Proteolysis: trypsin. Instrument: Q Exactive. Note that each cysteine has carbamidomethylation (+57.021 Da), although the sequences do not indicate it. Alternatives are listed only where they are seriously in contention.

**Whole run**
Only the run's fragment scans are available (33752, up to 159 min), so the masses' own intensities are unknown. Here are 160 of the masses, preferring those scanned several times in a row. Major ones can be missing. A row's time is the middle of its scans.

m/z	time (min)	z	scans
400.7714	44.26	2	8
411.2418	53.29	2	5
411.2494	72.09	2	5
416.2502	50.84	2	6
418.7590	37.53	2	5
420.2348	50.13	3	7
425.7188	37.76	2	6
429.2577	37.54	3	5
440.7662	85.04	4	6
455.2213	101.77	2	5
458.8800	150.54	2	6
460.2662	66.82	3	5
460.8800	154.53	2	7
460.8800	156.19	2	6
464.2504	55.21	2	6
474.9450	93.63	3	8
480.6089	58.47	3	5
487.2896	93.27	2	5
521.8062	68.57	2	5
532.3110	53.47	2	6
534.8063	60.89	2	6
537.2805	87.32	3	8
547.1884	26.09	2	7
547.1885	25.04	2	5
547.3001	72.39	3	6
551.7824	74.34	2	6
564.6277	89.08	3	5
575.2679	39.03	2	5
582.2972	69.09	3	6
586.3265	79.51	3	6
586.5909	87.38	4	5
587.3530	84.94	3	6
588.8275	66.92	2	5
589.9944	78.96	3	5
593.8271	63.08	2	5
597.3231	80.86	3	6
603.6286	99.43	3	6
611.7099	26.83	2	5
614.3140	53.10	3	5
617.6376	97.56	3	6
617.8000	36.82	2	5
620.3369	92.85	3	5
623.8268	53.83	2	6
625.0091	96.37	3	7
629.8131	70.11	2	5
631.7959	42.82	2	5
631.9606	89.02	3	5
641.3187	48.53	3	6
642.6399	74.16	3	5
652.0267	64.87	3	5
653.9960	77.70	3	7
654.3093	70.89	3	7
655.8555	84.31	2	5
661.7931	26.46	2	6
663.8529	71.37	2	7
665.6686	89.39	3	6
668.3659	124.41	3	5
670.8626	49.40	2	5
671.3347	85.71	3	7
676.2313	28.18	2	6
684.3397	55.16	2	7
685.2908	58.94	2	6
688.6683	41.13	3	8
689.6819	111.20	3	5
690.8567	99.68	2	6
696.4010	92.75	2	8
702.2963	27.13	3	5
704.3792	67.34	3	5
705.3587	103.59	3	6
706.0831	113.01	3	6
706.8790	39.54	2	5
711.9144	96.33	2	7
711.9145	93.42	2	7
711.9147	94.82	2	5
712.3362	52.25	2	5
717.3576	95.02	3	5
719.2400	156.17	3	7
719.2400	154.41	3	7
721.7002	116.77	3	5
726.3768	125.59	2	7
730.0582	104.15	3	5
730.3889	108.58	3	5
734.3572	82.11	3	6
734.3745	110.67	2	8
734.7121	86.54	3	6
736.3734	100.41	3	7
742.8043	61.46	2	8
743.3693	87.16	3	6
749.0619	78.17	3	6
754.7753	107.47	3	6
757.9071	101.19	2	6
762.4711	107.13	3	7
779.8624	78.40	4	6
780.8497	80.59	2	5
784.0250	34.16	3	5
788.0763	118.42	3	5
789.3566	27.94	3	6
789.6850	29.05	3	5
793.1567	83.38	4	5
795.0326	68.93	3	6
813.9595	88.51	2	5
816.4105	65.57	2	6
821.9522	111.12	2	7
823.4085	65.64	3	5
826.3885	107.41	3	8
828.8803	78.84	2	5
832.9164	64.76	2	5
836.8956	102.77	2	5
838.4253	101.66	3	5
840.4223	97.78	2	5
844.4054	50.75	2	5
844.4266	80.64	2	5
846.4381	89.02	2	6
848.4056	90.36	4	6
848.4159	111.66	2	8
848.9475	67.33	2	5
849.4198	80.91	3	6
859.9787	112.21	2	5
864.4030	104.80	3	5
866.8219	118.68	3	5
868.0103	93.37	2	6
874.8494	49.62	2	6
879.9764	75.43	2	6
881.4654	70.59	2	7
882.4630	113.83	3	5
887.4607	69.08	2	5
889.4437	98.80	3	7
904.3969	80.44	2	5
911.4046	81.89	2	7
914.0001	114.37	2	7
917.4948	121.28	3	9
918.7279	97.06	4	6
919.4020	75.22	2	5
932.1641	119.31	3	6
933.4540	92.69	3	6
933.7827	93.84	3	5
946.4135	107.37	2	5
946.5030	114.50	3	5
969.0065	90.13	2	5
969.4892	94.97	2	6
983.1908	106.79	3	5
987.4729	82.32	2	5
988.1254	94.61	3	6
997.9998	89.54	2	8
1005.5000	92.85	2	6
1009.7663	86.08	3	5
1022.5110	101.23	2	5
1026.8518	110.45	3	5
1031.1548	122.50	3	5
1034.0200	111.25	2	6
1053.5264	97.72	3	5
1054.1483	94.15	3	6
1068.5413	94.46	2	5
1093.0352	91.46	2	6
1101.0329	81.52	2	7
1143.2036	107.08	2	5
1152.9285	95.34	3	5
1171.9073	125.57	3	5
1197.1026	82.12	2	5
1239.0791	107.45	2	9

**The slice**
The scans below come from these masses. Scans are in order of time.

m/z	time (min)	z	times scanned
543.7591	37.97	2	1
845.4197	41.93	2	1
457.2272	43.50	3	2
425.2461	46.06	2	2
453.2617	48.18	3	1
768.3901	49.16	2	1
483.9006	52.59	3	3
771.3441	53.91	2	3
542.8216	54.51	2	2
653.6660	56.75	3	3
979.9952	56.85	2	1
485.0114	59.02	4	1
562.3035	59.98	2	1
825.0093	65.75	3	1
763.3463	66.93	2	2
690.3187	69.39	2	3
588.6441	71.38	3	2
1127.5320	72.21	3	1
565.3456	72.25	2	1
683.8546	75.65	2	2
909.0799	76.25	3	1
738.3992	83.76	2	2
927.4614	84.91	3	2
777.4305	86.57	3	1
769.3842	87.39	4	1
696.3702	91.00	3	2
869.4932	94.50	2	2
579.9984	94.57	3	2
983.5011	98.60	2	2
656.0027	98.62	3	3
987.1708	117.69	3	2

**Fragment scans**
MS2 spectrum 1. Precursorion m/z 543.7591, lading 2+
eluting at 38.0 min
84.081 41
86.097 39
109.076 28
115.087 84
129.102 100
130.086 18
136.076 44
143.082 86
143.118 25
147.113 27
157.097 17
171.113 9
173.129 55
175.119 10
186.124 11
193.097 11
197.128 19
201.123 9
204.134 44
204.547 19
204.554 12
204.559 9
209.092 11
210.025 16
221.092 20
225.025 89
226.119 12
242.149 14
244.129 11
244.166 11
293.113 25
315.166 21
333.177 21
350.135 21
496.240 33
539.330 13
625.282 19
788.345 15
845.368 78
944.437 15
Labelled peaks: 84.08 imm K-NH3, 115.09 a(2), 129.10 y(1)-H2O, 130.09 y(1)-NH3, 136.08 imm Y, 143.08 b(2), 143.12 int AV-CO, 147.11 y(1), 157.10 int VG, 171.11 int AV, 186.12 y(2)-H2O, 193.10 int GY-CO, 204.13 y(2), 221.09 int GY, 242.15 b(3), 293.11 int YE, 315.17 y(3)-H2O, 333.18 y(3), 350.14 int GYE, 496.24 y(4), 625.28 y(5), 788.35 y(6), 845.37 y(7), 944.44 y(8)
Sequence: AAVGYEYEGK
Confidence in the match: high
Alternatives: none close

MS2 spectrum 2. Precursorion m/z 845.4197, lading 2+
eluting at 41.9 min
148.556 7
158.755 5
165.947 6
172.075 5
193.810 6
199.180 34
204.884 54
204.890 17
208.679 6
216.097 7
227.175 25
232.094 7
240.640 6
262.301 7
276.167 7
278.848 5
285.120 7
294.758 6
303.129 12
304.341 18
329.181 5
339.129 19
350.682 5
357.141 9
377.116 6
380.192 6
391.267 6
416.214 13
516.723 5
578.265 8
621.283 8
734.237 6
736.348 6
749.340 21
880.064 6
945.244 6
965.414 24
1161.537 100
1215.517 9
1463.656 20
Labelled peaks: 199.18 a(2), 216.10 int QS, 227.18 b(2), 232.09 int SSG, 276.17 y(2), 303.13 int SSGA, 621.28 y(5), 749.34 y(6), 965.41 y(8), 1161.54 y(10), 1463.66 y(14)
Sequence: ILSSGAPVTDQSEETR
Confidence in the match: fairly high
Alternatives: none close

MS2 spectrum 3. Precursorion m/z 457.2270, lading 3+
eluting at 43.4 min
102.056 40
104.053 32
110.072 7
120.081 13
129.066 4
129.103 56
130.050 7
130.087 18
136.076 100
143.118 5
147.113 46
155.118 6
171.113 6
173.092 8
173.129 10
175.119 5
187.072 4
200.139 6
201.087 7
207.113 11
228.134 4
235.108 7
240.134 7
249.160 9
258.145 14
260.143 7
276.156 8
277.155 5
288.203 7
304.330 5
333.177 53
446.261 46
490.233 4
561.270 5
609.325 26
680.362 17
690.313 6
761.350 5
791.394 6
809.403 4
Labelled peaks: 102.06 imm E, 104.05 imm M, 129.10 y(1)-H2O, 130.09 y(1)-NH3, 136.08 imm Y, 143.12 int LG-CO, 147.11 y(1), 171.11 int LG, 173.09 int TA, 187.07 int GE, 201.09 int AE, 207.11 int AY-CO, 235.11 int AY, 249.16 int YL-CO, 258.15 y(2)-H2O, 260.14 b(2), 276.16 y(2), 277.16 int YL, 333.18 y(3), 446.26 y(4), 490.23 b(4), 561.27 b(5), 609.33 y(5), 680.36 y(6), 690.31 b(6), 761.35 b(7), 791.39 y(7)-H2O, 809.40 y(7)
Sequence: MKETAEAYLGEK
Confidence in the match: high
Alternatives: none close

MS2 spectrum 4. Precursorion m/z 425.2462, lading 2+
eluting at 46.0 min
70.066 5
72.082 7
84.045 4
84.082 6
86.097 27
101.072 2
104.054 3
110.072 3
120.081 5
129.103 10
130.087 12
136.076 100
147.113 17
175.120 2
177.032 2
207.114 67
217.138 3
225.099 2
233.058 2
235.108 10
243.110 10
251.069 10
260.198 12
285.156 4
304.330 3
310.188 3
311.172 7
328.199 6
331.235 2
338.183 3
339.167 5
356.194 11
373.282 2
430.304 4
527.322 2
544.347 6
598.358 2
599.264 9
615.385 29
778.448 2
Labelled peaks: 84.08 imm K-NH3, 86.10 imm L/I, 129.10 y(1)-H2O, 130.09 y(1)-NH3, 136.08 imm Y, 147.11 y(1), 207.11 a(2), 235.11 b(2), 243.11 int ANG, 260.20 y(2), 285.16 int NGL, 356.19 int ANGL, 373.28 y(3), 430.30 y(4), 527.32 y(5)-NH3, 544.35 y(5), 598.36 y(6)-NH3, 615.39 y(6), 778.45 y(7)
Sequence: AYANGLIK
Confidence in the match: high
Alternatives: none close

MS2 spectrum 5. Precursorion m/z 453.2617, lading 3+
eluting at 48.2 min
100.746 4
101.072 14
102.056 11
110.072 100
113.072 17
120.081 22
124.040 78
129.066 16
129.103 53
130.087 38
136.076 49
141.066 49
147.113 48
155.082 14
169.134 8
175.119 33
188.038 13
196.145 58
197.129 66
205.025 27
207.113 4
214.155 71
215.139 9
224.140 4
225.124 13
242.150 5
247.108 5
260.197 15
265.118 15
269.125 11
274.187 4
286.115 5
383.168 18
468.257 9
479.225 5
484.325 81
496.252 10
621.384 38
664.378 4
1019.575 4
Labelled peaks: -
Sequence: no peptide assigned

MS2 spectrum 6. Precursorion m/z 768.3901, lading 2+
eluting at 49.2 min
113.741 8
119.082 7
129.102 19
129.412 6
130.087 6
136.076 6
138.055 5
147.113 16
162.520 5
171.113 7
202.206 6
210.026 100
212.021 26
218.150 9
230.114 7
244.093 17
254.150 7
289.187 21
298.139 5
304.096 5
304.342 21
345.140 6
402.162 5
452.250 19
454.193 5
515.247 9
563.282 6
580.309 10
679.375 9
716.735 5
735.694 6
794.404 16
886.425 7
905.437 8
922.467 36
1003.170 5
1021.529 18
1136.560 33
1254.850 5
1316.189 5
Labelled peaks: 129.10 y(1)-H2O, 130.09 y(1)-NH3, 136.08 imm Y, 147.11 y(1), 171.11 b(2), 218.15 y(2), 230.11 int TQ, 244.09 int QD, 254.15 b(3)-H2O, 289.19 y(3), 345.14 int TQD, 402.16 int GTQD, 452.25 y(4), 515.25 b(5), 563.28 y(5)-NH3, 580.31 y(5), 679.38 y(6), 794.40 y(7), 905.44 y(8)-NH3, 922.47 y(8), 1021.53 y(9), 1136.56 y(10)
Sequence: IGTQDVQDVQYAAK
Confidence in the match: high
Alternatives: none close

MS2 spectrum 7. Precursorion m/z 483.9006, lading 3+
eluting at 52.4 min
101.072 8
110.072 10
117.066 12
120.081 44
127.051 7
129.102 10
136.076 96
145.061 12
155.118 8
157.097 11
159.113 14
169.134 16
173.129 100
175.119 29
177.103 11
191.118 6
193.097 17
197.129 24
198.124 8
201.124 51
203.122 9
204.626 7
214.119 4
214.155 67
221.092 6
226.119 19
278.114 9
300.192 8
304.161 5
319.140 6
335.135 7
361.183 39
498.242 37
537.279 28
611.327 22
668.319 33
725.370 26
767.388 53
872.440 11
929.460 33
Labelled peaks: 110.07 imm H, 117.07 a(2), 120.08 imm F, 127.05 b(2)-H2O, 129.10 int VG-CO, 136.08 imm Y, 145.06 b(2), 157.10 int VG, 175.12 y(1), 193.10 int GY-CO, 214.12 int VGG, 221.09 int GY, 226.12 b(3)-H2O, 278.11 int GGY, 304.16 y(2), 319.14 int GFN, 335.14 int GGYG, 361.18 y(3), 498.24 y(4), 611.33 y(5), 725.37 y(6), 872.44 y(7), 929.46 y(8)
Sequence: GSVGGYGFNLHGER
Confidence in the match: high
Alternatives: none close

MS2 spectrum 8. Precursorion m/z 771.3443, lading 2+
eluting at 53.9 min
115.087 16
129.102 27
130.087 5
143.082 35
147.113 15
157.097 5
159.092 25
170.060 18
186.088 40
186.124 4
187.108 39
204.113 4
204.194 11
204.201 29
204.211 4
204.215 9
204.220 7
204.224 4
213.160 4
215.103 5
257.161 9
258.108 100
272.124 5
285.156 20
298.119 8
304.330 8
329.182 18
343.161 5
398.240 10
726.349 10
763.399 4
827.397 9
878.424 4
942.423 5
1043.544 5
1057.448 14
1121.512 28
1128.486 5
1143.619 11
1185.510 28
Labelled peaks: 115.09 a(2), 129.10 y(1)-H2O, 130.09 y(1)-NH3, 143.08 b(2), 147.11 y(1), 258.11 b(3), 272.12 int DVG, 343.16 int ADVG, 726.35 y(6), 763.40 y(7)-CH4SO, 827.40 y(7), 878.42 y(8)-CH4SO, 942.42 y(8), 1057.45 y(9), 1121.51 y(11)-CH4SO, 1128.49 y(10), 1185.51 y(11)
Sequence: AADVGADDTGFM(ox)DIK
Confidence in the match: high
Alternatives: none close

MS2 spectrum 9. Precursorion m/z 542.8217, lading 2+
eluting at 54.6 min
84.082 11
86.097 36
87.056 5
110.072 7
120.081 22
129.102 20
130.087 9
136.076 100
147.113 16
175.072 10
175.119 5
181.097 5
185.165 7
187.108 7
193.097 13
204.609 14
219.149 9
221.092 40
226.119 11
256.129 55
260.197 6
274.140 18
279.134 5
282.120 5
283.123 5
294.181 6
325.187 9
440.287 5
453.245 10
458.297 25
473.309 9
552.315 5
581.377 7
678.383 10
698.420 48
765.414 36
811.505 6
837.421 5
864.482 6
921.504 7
Labelled peaks: 84.08 imm K-NH3, 86.10 imm L/I, 129.10 y(1)-H2O, 130.09 y(1)-NH3, 147.11 y(1), 175.07 b(2), 256.13 b(3)-H2O, 274.14 b(3), 325.19 int PQV, 453.25 int PQVQ, 473.31 y(4), 552.32 int PQVQV, 698.42 y(6), 811.51 y(7), 921.50 b(9)-NH3
Sequence: SSVLPQVQVK
Confidence in the match: high
Alternatives: none close
Looks chimeric with: YGVSGYPTLK/2 at m/z 542.79, with 221.09 b(2), 260.20 y(2), 458.30 y(4), 678.38 y(6), 765.41 y(7), 864.48 y(8)

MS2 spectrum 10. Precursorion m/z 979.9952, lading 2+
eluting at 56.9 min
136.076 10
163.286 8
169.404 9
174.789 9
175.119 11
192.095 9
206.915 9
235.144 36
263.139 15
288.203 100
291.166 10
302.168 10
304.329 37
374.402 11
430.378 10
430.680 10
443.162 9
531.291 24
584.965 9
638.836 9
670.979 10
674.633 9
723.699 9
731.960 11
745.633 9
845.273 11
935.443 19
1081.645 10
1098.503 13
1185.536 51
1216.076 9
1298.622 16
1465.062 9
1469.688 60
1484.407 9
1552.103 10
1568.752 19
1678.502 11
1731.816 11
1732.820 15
Labelled peaks: 136.08 imm Y, 175.12 y(1), 235.14 int VY-CO, 263.14 int VY, 288.20 y(2), 531.29 y(4), 935.44 y(8), 1098.50 y(9), 1185.54 y(10), 1298.62 y(11), 1469.69 y(13), 1568.75 y(14), 1731.82 y(15), 1732.82 y(15) isotope
Sequence: KVYVGNLSYSTTDQDLR
Confidence in the match: high
Alternatives: none close

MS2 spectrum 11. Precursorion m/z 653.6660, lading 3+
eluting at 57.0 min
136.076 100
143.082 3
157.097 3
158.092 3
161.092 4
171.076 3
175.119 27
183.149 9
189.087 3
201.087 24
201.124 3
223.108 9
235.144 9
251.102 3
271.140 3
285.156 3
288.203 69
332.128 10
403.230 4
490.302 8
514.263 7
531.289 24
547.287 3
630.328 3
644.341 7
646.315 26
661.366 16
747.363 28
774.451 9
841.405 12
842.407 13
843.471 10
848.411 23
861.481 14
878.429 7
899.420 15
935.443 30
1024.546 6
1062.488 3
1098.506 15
The same neutral mass as scan 10, at another charge and at about the same time. Recurring here: that scan's y(1), y(2), y(4), y(8) and y(9).
Labelled peaks: 136.08 imm Y, 157.10 int VG, 158.09 y(1)-NH3, 161.09 int ST-CO, 171.08 int ST-H2O, 175.12 y(1), 189.09 int ST, 201.12 int LS, 223.11 int SY-CO, 251.10 int SY, 271.14 int VGN, 285.16 int GNL, 288.20 y(2), 403.23 y(3), 490.30 b(4), 514.26 y(4)-NH3, 531.29 y(4), 547.29 b(10)-H2O++, 644.34 b(6)-NH3, 646.32 y(5), 661.37 b(6), 747.36 y(6), 774.45 b(7), 843.47 b(8)-H2O, 848.41 y(7), 861.48 b(8), 935.44 y(8), 1024.55 b(9), 1098.51 y(9)
Sequence: KVYVGNLSYSTTDQDLR
Confidence in the match: high
Alternatives: none close

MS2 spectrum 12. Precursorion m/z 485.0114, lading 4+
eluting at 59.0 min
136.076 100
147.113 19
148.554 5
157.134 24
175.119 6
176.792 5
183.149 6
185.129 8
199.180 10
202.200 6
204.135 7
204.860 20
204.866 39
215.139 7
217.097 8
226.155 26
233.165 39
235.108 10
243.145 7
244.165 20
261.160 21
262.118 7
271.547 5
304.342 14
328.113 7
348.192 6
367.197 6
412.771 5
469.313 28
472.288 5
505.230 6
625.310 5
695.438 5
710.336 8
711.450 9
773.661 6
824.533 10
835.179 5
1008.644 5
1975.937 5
Labelled peaks: 136.08 imm Y, 147.11 y(1), 157.13 int AI-CO, 185.13 int AI, 226.16 y(2)-H2O, 233.17 a(2), 235.11 int YA, 243.15 int NK, 244.17 y(2), 261.16 b(2), 348.19 int YAI, 412.77 y(7)++, 469.31 y(4), 505.23 b(4), 711.45 y(6), 824.53 y(7)
Sequence: FLEDTCYAILNKPKPK
Confidence in the match: high
Alternatives: none close

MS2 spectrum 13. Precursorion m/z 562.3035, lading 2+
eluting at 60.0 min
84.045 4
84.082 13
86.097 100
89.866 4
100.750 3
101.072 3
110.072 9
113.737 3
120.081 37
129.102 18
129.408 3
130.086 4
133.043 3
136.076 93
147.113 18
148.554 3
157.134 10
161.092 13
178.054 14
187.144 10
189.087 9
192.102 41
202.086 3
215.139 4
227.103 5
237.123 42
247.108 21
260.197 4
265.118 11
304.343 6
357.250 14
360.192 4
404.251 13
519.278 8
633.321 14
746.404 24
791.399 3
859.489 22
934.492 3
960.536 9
Labelled peaks: 84.08 imm K-NH3, 86.10 imm L/I, 129.10 y(1)-H2O, 130.09 y(1)-NH3, 136.08 imm Y, 147.11 y(1), 187.14 int TL-CO, 215.14 int TL, 237.12 a(2), 247.11 b(2)-H2O, 260.20 y(2), 265.12 b(2), 360.19 b(3)-H2O, 404.25 y(4), 519.28 y(5), 633.32 y(6), 746.40 y(7), 859.49 y(8), 960.54 y(9)
Sequence: YTLLNDGSLK
Confidence in the match: high
Alternatives: none close

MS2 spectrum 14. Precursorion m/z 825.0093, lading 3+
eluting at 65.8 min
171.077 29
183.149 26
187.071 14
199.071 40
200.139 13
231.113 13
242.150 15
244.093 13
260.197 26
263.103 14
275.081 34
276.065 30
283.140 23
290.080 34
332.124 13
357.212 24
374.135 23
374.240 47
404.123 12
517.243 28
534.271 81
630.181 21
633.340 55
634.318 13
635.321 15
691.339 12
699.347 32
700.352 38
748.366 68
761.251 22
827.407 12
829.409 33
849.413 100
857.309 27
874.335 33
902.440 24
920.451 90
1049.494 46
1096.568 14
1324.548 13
Labelled peaks: 187.07 b(2), 242.15 int IQ, 244.09 b(3), 260.20 y(2), 263.10 int FD, 275.08 int CN, 276.07 int DC, 290.08 int CE, 357.21 y(3)-NH3, 374.24 y(3), 404.12 b(4), 517.24 y(4)-NH3, 534.27 y(4), 630.18 b(6)-NH3, 633.34 y(5), 748.37 y(6), 761.25 b(7), 849.41 y(7), 857.31 b(8)-NH3, 874.34 b(8), 902.44 y(8)-H2O, 920.45 y(8), 1049.49 y(9), 1324.55 y(11)
Sequence: GEGCNENIQFDCEATDVCNLK
Confidence in the match: high
Alternatives: none close

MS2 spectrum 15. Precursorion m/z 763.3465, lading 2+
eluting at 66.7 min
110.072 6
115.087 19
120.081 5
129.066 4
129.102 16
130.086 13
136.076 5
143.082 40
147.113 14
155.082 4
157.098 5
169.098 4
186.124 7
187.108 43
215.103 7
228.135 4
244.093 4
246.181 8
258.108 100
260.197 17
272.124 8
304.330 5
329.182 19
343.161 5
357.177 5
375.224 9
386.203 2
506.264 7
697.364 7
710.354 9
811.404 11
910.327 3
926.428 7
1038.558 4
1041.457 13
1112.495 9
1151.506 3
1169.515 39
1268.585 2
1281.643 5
Against scan 8, the neutral mass is about 16.00 Da lighter. Recurring here: that scan's b(2), b(3) and y(1). Shifted by that mass: that scan's y(6) to 710.35, y(7) to 811.40, y(8) to 926.43, y(9) to 1041.46, y(10) to 1112.50.
Labelled peaks: 115.09 a(2), 120.08 imm F, 129.07 int GA, 129.10 y(1)-H2O, 130.09 y(1)-NH3, 143.08 b(2), 147.11 y(1), 157.10 int VG, 187.11 int DV-CO, 215.10 int DV, 228.14 int VGA, 244.09 int GAD, 258.11 b(3), 260.20 y(2), 272.12 int DVG, 329.18 a(4), 343.16 int ADVG, 357.18 b(4), 375.22 y(3), 506.26 y(4), 710.35 y(6), 811.40 y(7), 926.43 y(8), 1041.46 y(9), 1112.50 y(10), 1151.51 y(11)-H2O, 1169.52 y(11), 1268.59 y(12)
Sequence: AADVGADDTGFMDIK
Confidence in the match: high
Alternatives: none close

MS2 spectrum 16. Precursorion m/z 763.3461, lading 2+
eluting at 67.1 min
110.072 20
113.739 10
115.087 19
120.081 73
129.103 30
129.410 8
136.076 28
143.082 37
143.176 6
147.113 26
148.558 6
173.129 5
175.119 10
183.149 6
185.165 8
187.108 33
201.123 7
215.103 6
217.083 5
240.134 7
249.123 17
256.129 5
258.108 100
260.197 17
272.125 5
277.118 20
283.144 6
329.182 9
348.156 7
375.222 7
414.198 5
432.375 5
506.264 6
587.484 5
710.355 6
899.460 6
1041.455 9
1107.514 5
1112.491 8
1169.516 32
Same precursor as scan 15 and at about the same time. Recurring here: scan 15's y(1), y(2), y(3), y(4), y(6), y(9), y(10) and y(11).
Labelled peaks: 115.09 a(2), 120.08 imm F, 129.10 y(1)-H2O, 143.08 b(2), 147.11 y(1), 187.11 int DV-CO, 215.10 int DV, 217.08 int DT, 258.11 b(3), 260.20 y(2), 272.13 int DVG, 375.22 y(3), 414.20 b(5), 506.26 y(4), 710.36 y(6), 1041.46 y(9), 1112.49 y(10), 1169.52 y(11)
Sequence: AADVGADDTGFMDIK
Confidence in the match: high
Alternatives: none close

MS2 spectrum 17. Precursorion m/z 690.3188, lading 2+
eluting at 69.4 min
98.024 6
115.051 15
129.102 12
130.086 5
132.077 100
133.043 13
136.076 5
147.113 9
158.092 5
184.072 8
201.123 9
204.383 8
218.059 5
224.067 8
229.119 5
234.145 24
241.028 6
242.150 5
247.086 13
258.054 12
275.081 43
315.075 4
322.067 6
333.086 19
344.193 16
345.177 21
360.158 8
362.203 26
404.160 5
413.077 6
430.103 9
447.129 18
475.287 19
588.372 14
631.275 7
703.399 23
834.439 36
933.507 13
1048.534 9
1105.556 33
Labelled peaks: 129.10 y(1)-H2O, 130.09 y(1)-NH3, 133.04 imm C(cam), 147.11 y(1), 201.12 int DL-CO, 218.06 int CG, 229.12 int DL, 234.15 y(2), 242.15 int IQ, 247.09 a(2), 258.05 b(2)-NH3, 275.08 b(2), 315.08 b(3)-NH3, 333.09 int CGD, 344.19 y(3)-H2O, 345.18 y(3)-NH3, 360.16 int MDL, 362.20 y(3), 430.10 b(4)-NH3, 447.13 b(4), 475.29 y(4), 588.37 y(5), 703.40 y(6), 834.44 y(7), 933.51 y(8), 1048.53 y(9), 1105.56 y(10)
Sequence: NCGDVMDLIQSK
Confidence in the match: high
Alternatives: none close

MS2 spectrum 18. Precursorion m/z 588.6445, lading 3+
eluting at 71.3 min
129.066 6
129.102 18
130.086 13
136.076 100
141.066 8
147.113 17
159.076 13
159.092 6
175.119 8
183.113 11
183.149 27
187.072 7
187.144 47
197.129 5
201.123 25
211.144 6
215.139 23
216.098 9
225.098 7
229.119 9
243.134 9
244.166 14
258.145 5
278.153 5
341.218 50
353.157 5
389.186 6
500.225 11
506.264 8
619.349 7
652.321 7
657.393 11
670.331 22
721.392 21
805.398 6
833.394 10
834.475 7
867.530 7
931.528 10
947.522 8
Labelled peaks: 129.10 y(1)-H2O, 130.09 y(1)-NH3, 136.08 imm Y, 147.11 y(1), 225.10 b(2), 258.15 y(2)-NH3, 353.16 b(3), 500.23 b(4), 652.32 b(6)-H2O, 657.39 y(6)-CH4SO, 670.33 b(6), 721.39 y(6), 805.40 a(7), 833.39 b(7), 834.48 y(7), 867.53 y(8)-CH4SO, 931.53 y(8)
Sequence: HSQFIGYPISLM(ox)VQK
Confidence in the match: high
Alternatives: none close

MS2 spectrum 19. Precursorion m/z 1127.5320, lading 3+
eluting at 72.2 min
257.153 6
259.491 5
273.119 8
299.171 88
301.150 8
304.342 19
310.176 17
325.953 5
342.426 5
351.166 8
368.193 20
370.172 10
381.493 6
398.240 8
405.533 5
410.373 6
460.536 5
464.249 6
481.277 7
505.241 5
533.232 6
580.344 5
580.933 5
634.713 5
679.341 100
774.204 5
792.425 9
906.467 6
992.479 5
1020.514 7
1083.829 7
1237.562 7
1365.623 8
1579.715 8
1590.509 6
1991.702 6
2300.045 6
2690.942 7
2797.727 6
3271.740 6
Labelled peaks: 273.12 int SNA, 299.17 b(3), 310.18 y(2), 370.17 int PSNA, 398.24 b(4), 533.23 int PSNAY, 580.34 b(6)-H2O, 679.34 y(6), 792.43 y(7), 906.47 y(9), 1020.51 y(10), 1237.56 y(12), 1365.62 y(13), 1579.72 y(15)
Sequence: GQLVSLSEQELVDCDKVDQGCNGGLPSNAYK
Confidence in the match: fairly high
Alternatives: none close

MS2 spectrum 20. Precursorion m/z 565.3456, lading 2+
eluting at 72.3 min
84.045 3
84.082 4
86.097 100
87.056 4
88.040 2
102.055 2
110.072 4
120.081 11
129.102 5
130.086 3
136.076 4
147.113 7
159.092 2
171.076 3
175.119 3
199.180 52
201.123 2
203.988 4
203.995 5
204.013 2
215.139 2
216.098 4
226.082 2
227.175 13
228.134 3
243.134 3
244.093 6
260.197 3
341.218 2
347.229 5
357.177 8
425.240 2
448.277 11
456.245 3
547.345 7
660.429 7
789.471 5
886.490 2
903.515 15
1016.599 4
Labelled peaks: 84.05 imm E-H2O, 84.08 imm K-NH3, 86.10 imm L/I, 87.06 imm N, 102.06 imm E, 129.10 y(1)-H2O, 130.09 y(1)-NH3, 147.11 y(1), 199.18 a(2), 201.12 int VT, 215.14 int EL-CO, 216.10 int NE-CO, 226.08 int NE-H2O, 227.18 b(2), 228.13 int LN, 243.13 int EL, 244.09 int NE, 260.20 y(2), 341.22 b(3), 347.23 y(3), 357.18 int LNE, 448.28 y(4), 456.25 int NELV, 547.35 y(5), 660.43 y(6), 789.47 y(7), 886.49 y(8)-NH3, 903.52 y(8), 1016.60 y(9)
Sequence: LLNELVTSIK
Confidence in the match: high
Alternatives: none close

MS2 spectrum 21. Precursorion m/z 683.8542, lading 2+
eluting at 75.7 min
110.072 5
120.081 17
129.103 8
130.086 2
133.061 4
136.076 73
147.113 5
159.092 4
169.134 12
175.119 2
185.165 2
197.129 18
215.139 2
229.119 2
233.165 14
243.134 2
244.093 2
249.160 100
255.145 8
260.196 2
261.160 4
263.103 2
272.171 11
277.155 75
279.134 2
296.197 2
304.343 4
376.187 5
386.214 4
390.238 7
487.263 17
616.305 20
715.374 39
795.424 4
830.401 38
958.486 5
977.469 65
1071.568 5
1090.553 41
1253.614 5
Labelled peaks: 120.08 imm F, 136.08 imm Y, 175.12 y(1), 229.12 int VE, 233.17 int IF-CO, 249.16 a(2), 255.15 y(2)-NH3, 261.16 int IF, 263.10 int FD, 272.17 y(2), 277.16 b(2), 376.19 int IFD, 386.21 y(3), 390.24 b(3), 487.26 y(4), 616.31 y(5), 715.37 y(6), 830.40 y(7), 977.47 y(8), 1090.55 y(9), 1253.61 y(10)
Sequence: IYIFDVETNPR
Confidence in the match: high
Alternatives: none close

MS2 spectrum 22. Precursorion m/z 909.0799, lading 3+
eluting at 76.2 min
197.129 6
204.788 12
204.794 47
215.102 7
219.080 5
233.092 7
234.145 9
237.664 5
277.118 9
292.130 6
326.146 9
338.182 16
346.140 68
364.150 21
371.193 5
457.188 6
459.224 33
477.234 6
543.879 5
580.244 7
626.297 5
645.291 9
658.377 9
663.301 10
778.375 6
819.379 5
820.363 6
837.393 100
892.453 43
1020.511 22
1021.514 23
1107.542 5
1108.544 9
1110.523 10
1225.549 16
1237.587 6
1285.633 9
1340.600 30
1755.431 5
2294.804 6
Labelled peaks: -
Sequence: no reliable match

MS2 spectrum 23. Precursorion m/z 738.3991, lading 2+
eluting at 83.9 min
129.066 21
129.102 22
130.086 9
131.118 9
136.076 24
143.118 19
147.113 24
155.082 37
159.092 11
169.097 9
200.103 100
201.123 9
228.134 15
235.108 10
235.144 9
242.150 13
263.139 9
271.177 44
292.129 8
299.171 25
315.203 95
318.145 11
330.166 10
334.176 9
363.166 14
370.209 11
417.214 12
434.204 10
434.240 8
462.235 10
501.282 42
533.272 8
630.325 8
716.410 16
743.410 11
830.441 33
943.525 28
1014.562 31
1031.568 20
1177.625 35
Labelled peaks: 129.07 b(2), 129.10 y(1)-H2O, 130.09 y(1)-NH3, 136.08 imm Y, 147.11 y(1), 159.09 imm W, 169.10 int PA, 200.10 b(3), 201.12 y(2)-NH3, 228.13 int GAV, 235.11 int YA, 235.14 int VY-CO, 263.14 int VY, 271.18 a(4), 299.17 b(4), 315.20 y(3), 330.17 int SLE, 334.18 int AVY, 434.24 a(5), 462.24 b(5), 501.28 y(4), 533.27 b(6), 630.33 y(5), 743.41 y(6), 830.44 y(7), 943.53 y(8), 1014.56 y(9), 1177.63 y(10)
Sequence: AGAVYAISLEWPAK
Confidence in the match: high
Alternatives: none close

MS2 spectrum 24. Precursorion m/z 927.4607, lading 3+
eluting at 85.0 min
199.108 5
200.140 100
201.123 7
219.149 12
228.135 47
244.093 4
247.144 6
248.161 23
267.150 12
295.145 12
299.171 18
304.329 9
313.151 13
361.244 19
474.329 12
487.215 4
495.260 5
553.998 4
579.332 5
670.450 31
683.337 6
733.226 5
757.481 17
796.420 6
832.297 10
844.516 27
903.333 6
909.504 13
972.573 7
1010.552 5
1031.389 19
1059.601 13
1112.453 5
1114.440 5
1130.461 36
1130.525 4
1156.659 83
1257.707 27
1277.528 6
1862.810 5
Labelled peaks: 199.11 int TP, 200.14 a(2), 201.12 int VT, 219.15 int VF-CO, 228.14 b(2), 244.09 int EN, 247.14 int VF, 248.16 y(2), 267.15 int FF-CO, 295.15 int FF, 299.17 b(3), 313.15 int PSQ, 361.24 y(3), 474.33 y(4), 487.22 int PSQSS, 495.26 int FFVT, 670.45 y(6), 757.48 y(7), 844.52 y(8), 972.57 y(9), 1031.39 b(10), 1059.60 y(10), 1112.45 b(11)-H2O, 1130.46 b(11), 1156.66 y(11), 1257.71 y(12), 1277.53 b(12)
Sequence: NIASGDDDENVFFVTPSQSSPVIITK
Confidence in the match: high
Alternatives: none close

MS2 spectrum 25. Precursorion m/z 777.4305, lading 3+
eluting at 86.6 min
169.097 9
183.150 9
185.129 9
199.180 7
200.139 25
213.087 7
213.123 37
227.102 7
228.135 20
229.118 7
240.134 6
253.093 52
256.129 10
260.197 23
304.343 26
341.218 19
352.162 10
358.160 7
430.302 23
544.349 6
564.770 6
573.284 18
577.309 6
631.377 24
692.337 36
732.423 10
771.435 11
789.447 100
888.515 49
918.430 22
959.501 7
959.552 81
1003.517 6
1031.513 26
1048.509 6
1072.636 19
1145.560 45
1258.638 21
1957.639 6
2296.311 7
Labelled peaks: 185.13 int AI, 213.09 int DP, 227.10 int PE, 228.14 a(3), 253.09 int HD, 256.13 b(3), 260.20 y(2), 341.22 int LNL, 430.30 y(4), 544.35 y(5), 564.77 b(11)-NH3++, 573.28 b(11)++, 577.31 b(6), 631.38 y(6), 692.34 b(7), 732.42 y(7), 789.45 y(8), 888.52 y(9), 918.43 b(9), 959.55 y(10), 1003.52 a(10), 1031.51 b(10), 1072.64 y(11), 1145.56 b(11), 1258.64 b(12)
Sequence: PSAIAHDPELNLLAVGTSNGLLK
Confidence in the match: high
Alternatives: none close

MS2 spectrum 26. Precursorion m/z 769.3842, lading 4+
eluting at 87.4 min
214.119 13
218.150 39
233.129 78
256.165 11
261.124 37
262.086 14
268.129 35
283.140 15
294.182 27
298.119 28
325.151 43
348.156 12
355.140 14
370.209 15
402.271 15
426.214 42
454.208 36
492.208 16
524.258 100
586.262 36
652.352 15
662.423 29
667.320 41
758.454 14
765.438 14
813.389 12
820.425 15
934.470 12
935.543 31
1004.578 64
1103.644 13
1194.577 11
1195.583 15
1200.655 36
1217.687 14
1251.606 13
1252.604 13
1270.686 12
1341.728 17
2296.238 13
Labelled peaks: 283.14 int PAN, 298.12 b(2)-H2O, 348.16 int PYS, 355.14 b(3)-H2O, 370.21 int GVNV, 454.21 b(4)-H2O, 492.21 int PYSGS, 524.26 y(4), 586.26 b(5), 652.35 y(5), 667.32 b(6)-H2O, 765.44 y(6), 813.39 b(7), 935.54 y(8), 1270.69 y(11), 1341.73 y(12)
Sequence: EWGVNVQPYSGSPANFAAYTGLLKPHDR
Confidence in the match: fairly high
Alternatives: none close

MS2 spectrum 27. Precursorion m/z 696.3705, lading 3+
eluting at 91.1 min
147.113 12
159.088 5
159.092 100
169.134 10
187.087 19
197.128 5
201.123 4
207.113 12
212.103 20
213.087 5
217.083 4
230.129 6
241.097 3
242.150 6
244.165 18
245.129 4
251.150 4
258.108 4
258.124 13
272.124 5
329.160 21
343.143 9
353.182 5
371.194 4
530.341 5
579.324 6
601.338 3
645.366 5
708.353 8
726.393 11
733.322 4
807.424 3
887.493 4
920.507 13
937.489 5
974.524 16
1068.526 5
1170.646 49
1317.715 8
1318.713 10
Labelled peaks: 147.11 y(1), 244.17 y(2), 251.15 b(2), 579.32 b(5), 708.35 y(6), 726.39 b(6), 807.42 y(7), 920.51 y(8), 937.49 b(8), 1068.53 b(9)
Sequence: LHSQLFPNMVLVESTFPK
Confidence in the match: high
Alternatives: none close

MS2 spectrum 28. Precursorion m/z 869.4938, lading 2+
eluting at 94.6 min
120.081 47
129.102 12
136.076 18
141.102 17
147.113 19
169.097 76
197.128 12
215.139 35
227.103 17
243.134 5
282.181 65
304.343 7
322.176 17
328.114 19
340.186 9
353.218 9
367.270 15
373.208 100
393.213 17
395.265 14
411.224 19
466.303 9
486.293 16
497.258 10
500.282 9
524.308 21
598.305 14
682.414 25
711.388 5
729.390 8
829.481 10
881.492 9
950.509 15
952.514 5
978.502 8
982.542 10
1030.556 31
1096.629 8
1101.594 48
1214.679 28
Labelled peaks: 120.08 imm F, 129.10 y(1)-H2O, 141.10 int PA-CO, 147.11 y(1), 169.10 int PA, 197.13 int PV, 215.14 a(2), 227.10 int PE, 243.13 b(2), 282.18 int LPA, 322.18 b(3)-H2O, 340.19 b(3), 373.21 y(3), 393.21 b(4)-H2O, 395.27 int LPAL, 411.22 b(4), 466.30 int PALIA, 486.29 y(4), 524.31 b(5), 682.41 y(6), 829.48 y(7), 1030.56 y(9), 1101.59 y(10), 1214.68 y(11)
Sequence: ELPALIASNFPVLPEK
Confidence in the match: high
Alternatives: none close

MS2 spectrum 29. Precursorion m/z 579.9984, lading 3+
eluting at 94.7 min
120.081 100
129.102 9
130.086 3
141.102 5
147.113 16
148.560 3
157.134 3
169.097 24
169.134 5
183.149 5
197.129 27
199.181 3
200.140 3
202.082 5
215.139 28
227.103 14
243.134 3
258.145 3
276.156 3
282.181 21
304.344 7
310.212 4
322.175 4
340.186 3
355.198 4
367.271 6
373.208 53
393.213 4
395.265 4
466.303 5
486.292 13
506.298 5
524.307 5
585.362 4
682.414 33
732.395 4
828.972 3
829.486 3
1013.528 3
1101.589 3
The same neutral mass as scan 28, in a different charge state and at about the same time. Recurring here: scan 28's b(3), b(5), y(1), y(3), y(4), y(6), y(7) and y(10).
Labelled peaks: 120.08 imm F, 129.10 y(1)-H2O, 130.09 y(1)-NH3, 141.10 int PA-CO, 147.11 y(1), 169.10 int PA, 169.13 int PV-CO, 197.13 int PV, 202.08 int SN, 215.14 a(2), 227.10 int PE, 243.13 b(2), 258.15 y(2)-H2O, 276.16 y(2), 282.18 int LPA, 310.21 int PVL, 322.18 b(3)-H2O, 340.19 b(3), 355.20 y(3)-H2O, 373.21 y(3), 393.21 b(4)-H2O, 395.27 int LPAL, 466.30 int PALIA, 486.29 y(4), 506.30 b(5)-H2O, 524.31 b(5), 585.36 y(5), 682.41 y(6), 829.49 y(7), 1013.53 y(9)-NH3, 1101.59 y(10)
Sequence: ELPALIASNFPVLPEK
Confidence in the match: high
Alternatives: none close

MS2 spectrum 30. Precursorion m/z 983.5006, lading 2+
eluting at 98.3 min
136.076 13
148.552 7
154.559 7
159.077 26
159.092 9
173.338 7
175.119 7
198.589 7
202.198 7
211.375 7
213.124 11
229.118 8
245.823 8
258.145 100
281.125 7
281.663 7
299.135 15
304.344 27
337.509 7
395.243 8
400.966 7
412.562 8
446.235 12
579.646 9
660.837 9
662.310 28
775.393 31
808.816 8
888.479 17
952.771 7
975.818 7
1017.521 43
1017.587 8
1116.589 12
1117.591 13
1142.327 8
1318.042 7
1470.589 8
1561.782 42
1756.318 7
Labelled peaks: 159.08 b(2), 229.12 int VE, 258.15 b(3), 281.13 int PSN-H2O, 299.14 int PSN, 446.24 y(4), 662.31 y(6), 775.39 y(7), 888.48 y(8), 1017.52 y(9), 1116.59 y(10), 1117.59 y(10) isotope, 1561.78 y(14)
Sequence: TGVFPSNFVEIITDNNAK
Confidence in the match: high
Alternatives: none close

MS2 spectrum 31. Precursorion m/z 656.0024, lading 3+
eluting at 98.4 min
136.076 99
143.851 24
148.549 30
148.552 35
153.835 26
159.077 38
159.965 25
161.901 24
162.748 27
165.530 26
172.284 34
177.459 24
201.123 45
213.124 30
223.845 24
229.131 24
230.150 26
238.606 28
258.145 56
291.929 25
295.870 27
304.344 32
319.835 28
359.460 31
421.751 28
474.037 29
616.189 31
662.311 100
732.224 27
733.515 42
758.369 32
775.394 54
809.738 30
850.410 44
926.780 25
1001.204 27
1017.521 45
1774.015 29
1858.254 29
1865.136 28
The same neutral mass as scan 30, at another charge and at about the same time. The peaks in common include that scan's b(2), b(3), y(6), y(7) and y(9).
Labelled peaks: 159.08 b(2), 201.12 y(2)-NH3, 230.15 a(3), 258.15 b(3), 662.31 y(6), 758.37 y(7)-NH3, 775.39 y(7), 850.41 b(8), 1017.52 y(9)
Sequence: TGVFPSNFVEIITDNNAK
Confidence in the match: fairly high
Alternatives: none close

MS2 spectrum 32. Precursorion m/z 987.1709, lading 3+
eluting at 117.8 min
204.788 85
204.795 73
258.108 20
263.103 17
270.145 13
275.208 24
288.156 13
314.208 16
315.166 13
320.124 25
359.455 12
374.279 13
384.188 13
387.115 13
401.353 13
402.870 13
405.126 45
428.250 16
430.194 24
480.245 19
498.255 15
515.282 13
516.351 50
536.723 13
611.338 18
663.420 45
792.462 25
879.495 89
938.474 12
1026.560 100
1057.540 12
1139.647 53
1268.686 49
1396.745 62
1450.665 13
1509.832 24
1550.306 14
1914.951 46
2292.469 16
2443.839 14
Labelled peaks: 258.11 int QE, 263.10 int DF, 270.15 int SIS-H2O, 275.21 y(2), 288.16 int SIS, 314.21 b(3), 315.17 int ISN, 320.12 int DFG, 405.13 int SDSD, 428.25 int ISNL, 430.19 int SNLD, 498.26 b(5)-NH3, 515.28 b(5), 516.35 y(5), 611.34 b(6)-NH3, 663.42 y(6), 792.46 y(7), 879.50 y(8), 1026.56 y(9), 1139.65 y(10), 1268.69 y(11), 1396.75 y(12), 1450.67 b(14), 1509.83 y(13)
Sequence: LSISNLDFGVSDSDIQELFSEFGALKK
Confidence in the match: fairly high
Alternatives: none close

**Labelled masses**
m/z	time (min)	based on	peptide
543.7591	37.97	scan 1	AAVGYEYEGK
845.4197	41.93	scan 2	ILSSGAPVTDQSEETR
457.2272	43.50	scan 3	MKETAEAYLGEK
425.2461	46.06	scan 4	AYANGLIK
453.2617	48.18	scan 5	unknown
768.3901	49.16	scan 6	IGTQDVQDVQYAAK
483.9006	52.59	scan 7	GSVGGYGFNLHGER
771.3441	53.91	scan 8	AADVGADDTGFM(ox)DIK
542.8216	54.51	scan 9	SSVLPQVQVK
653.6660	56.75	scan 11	KVYVGNLSYSTTDQDLR
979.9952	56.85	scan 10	KVYVGNLSYSTTDQDLR
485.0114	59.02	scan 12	FLEDTCYAILNKPKPK
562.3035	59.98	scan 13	YTLLNDGSLK
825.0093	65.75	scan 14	GEGCNENIQFDCEATDVCNLK
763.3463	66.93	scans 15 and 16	AADVGADDTGFMDIK
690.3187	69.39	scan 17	NCGDVMDLIQSK
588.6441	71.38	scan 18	HSQFIGYPISLM(ox)VQK
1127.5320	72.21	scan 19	GQLVSLSEQELVDCDKVDQGCNGGLPSNAYK
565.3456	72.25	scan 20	LLNELVTSIK
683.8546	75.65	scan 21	IYIFDVETNPR
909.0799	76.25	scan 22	unknown
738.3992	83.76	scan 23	AGAVYAISLEWPAK
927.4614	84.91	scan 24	NIASGDDDENVFFVTPSQSSPVIITK
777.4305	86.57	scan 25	PSAIAHDPELNLLAVGTSNGLLK
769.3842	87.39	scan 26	EWGVNVQPYSGSPANFAAYTGLLKPHDR
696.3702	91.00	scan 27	LHSQLFPNMVLVESTFPK
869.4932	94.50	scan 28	ELPALIASNFPVLPEK
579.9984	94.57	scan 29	ELPALIASNFPVLPEK
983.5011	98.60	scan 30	TGVFPSNFVEIITDNNAK
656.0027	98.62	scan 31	TGVFPSNFVEIITDNNAK
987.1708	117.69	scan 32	LSISNLDFGVSDSDIQELFSEFGALKK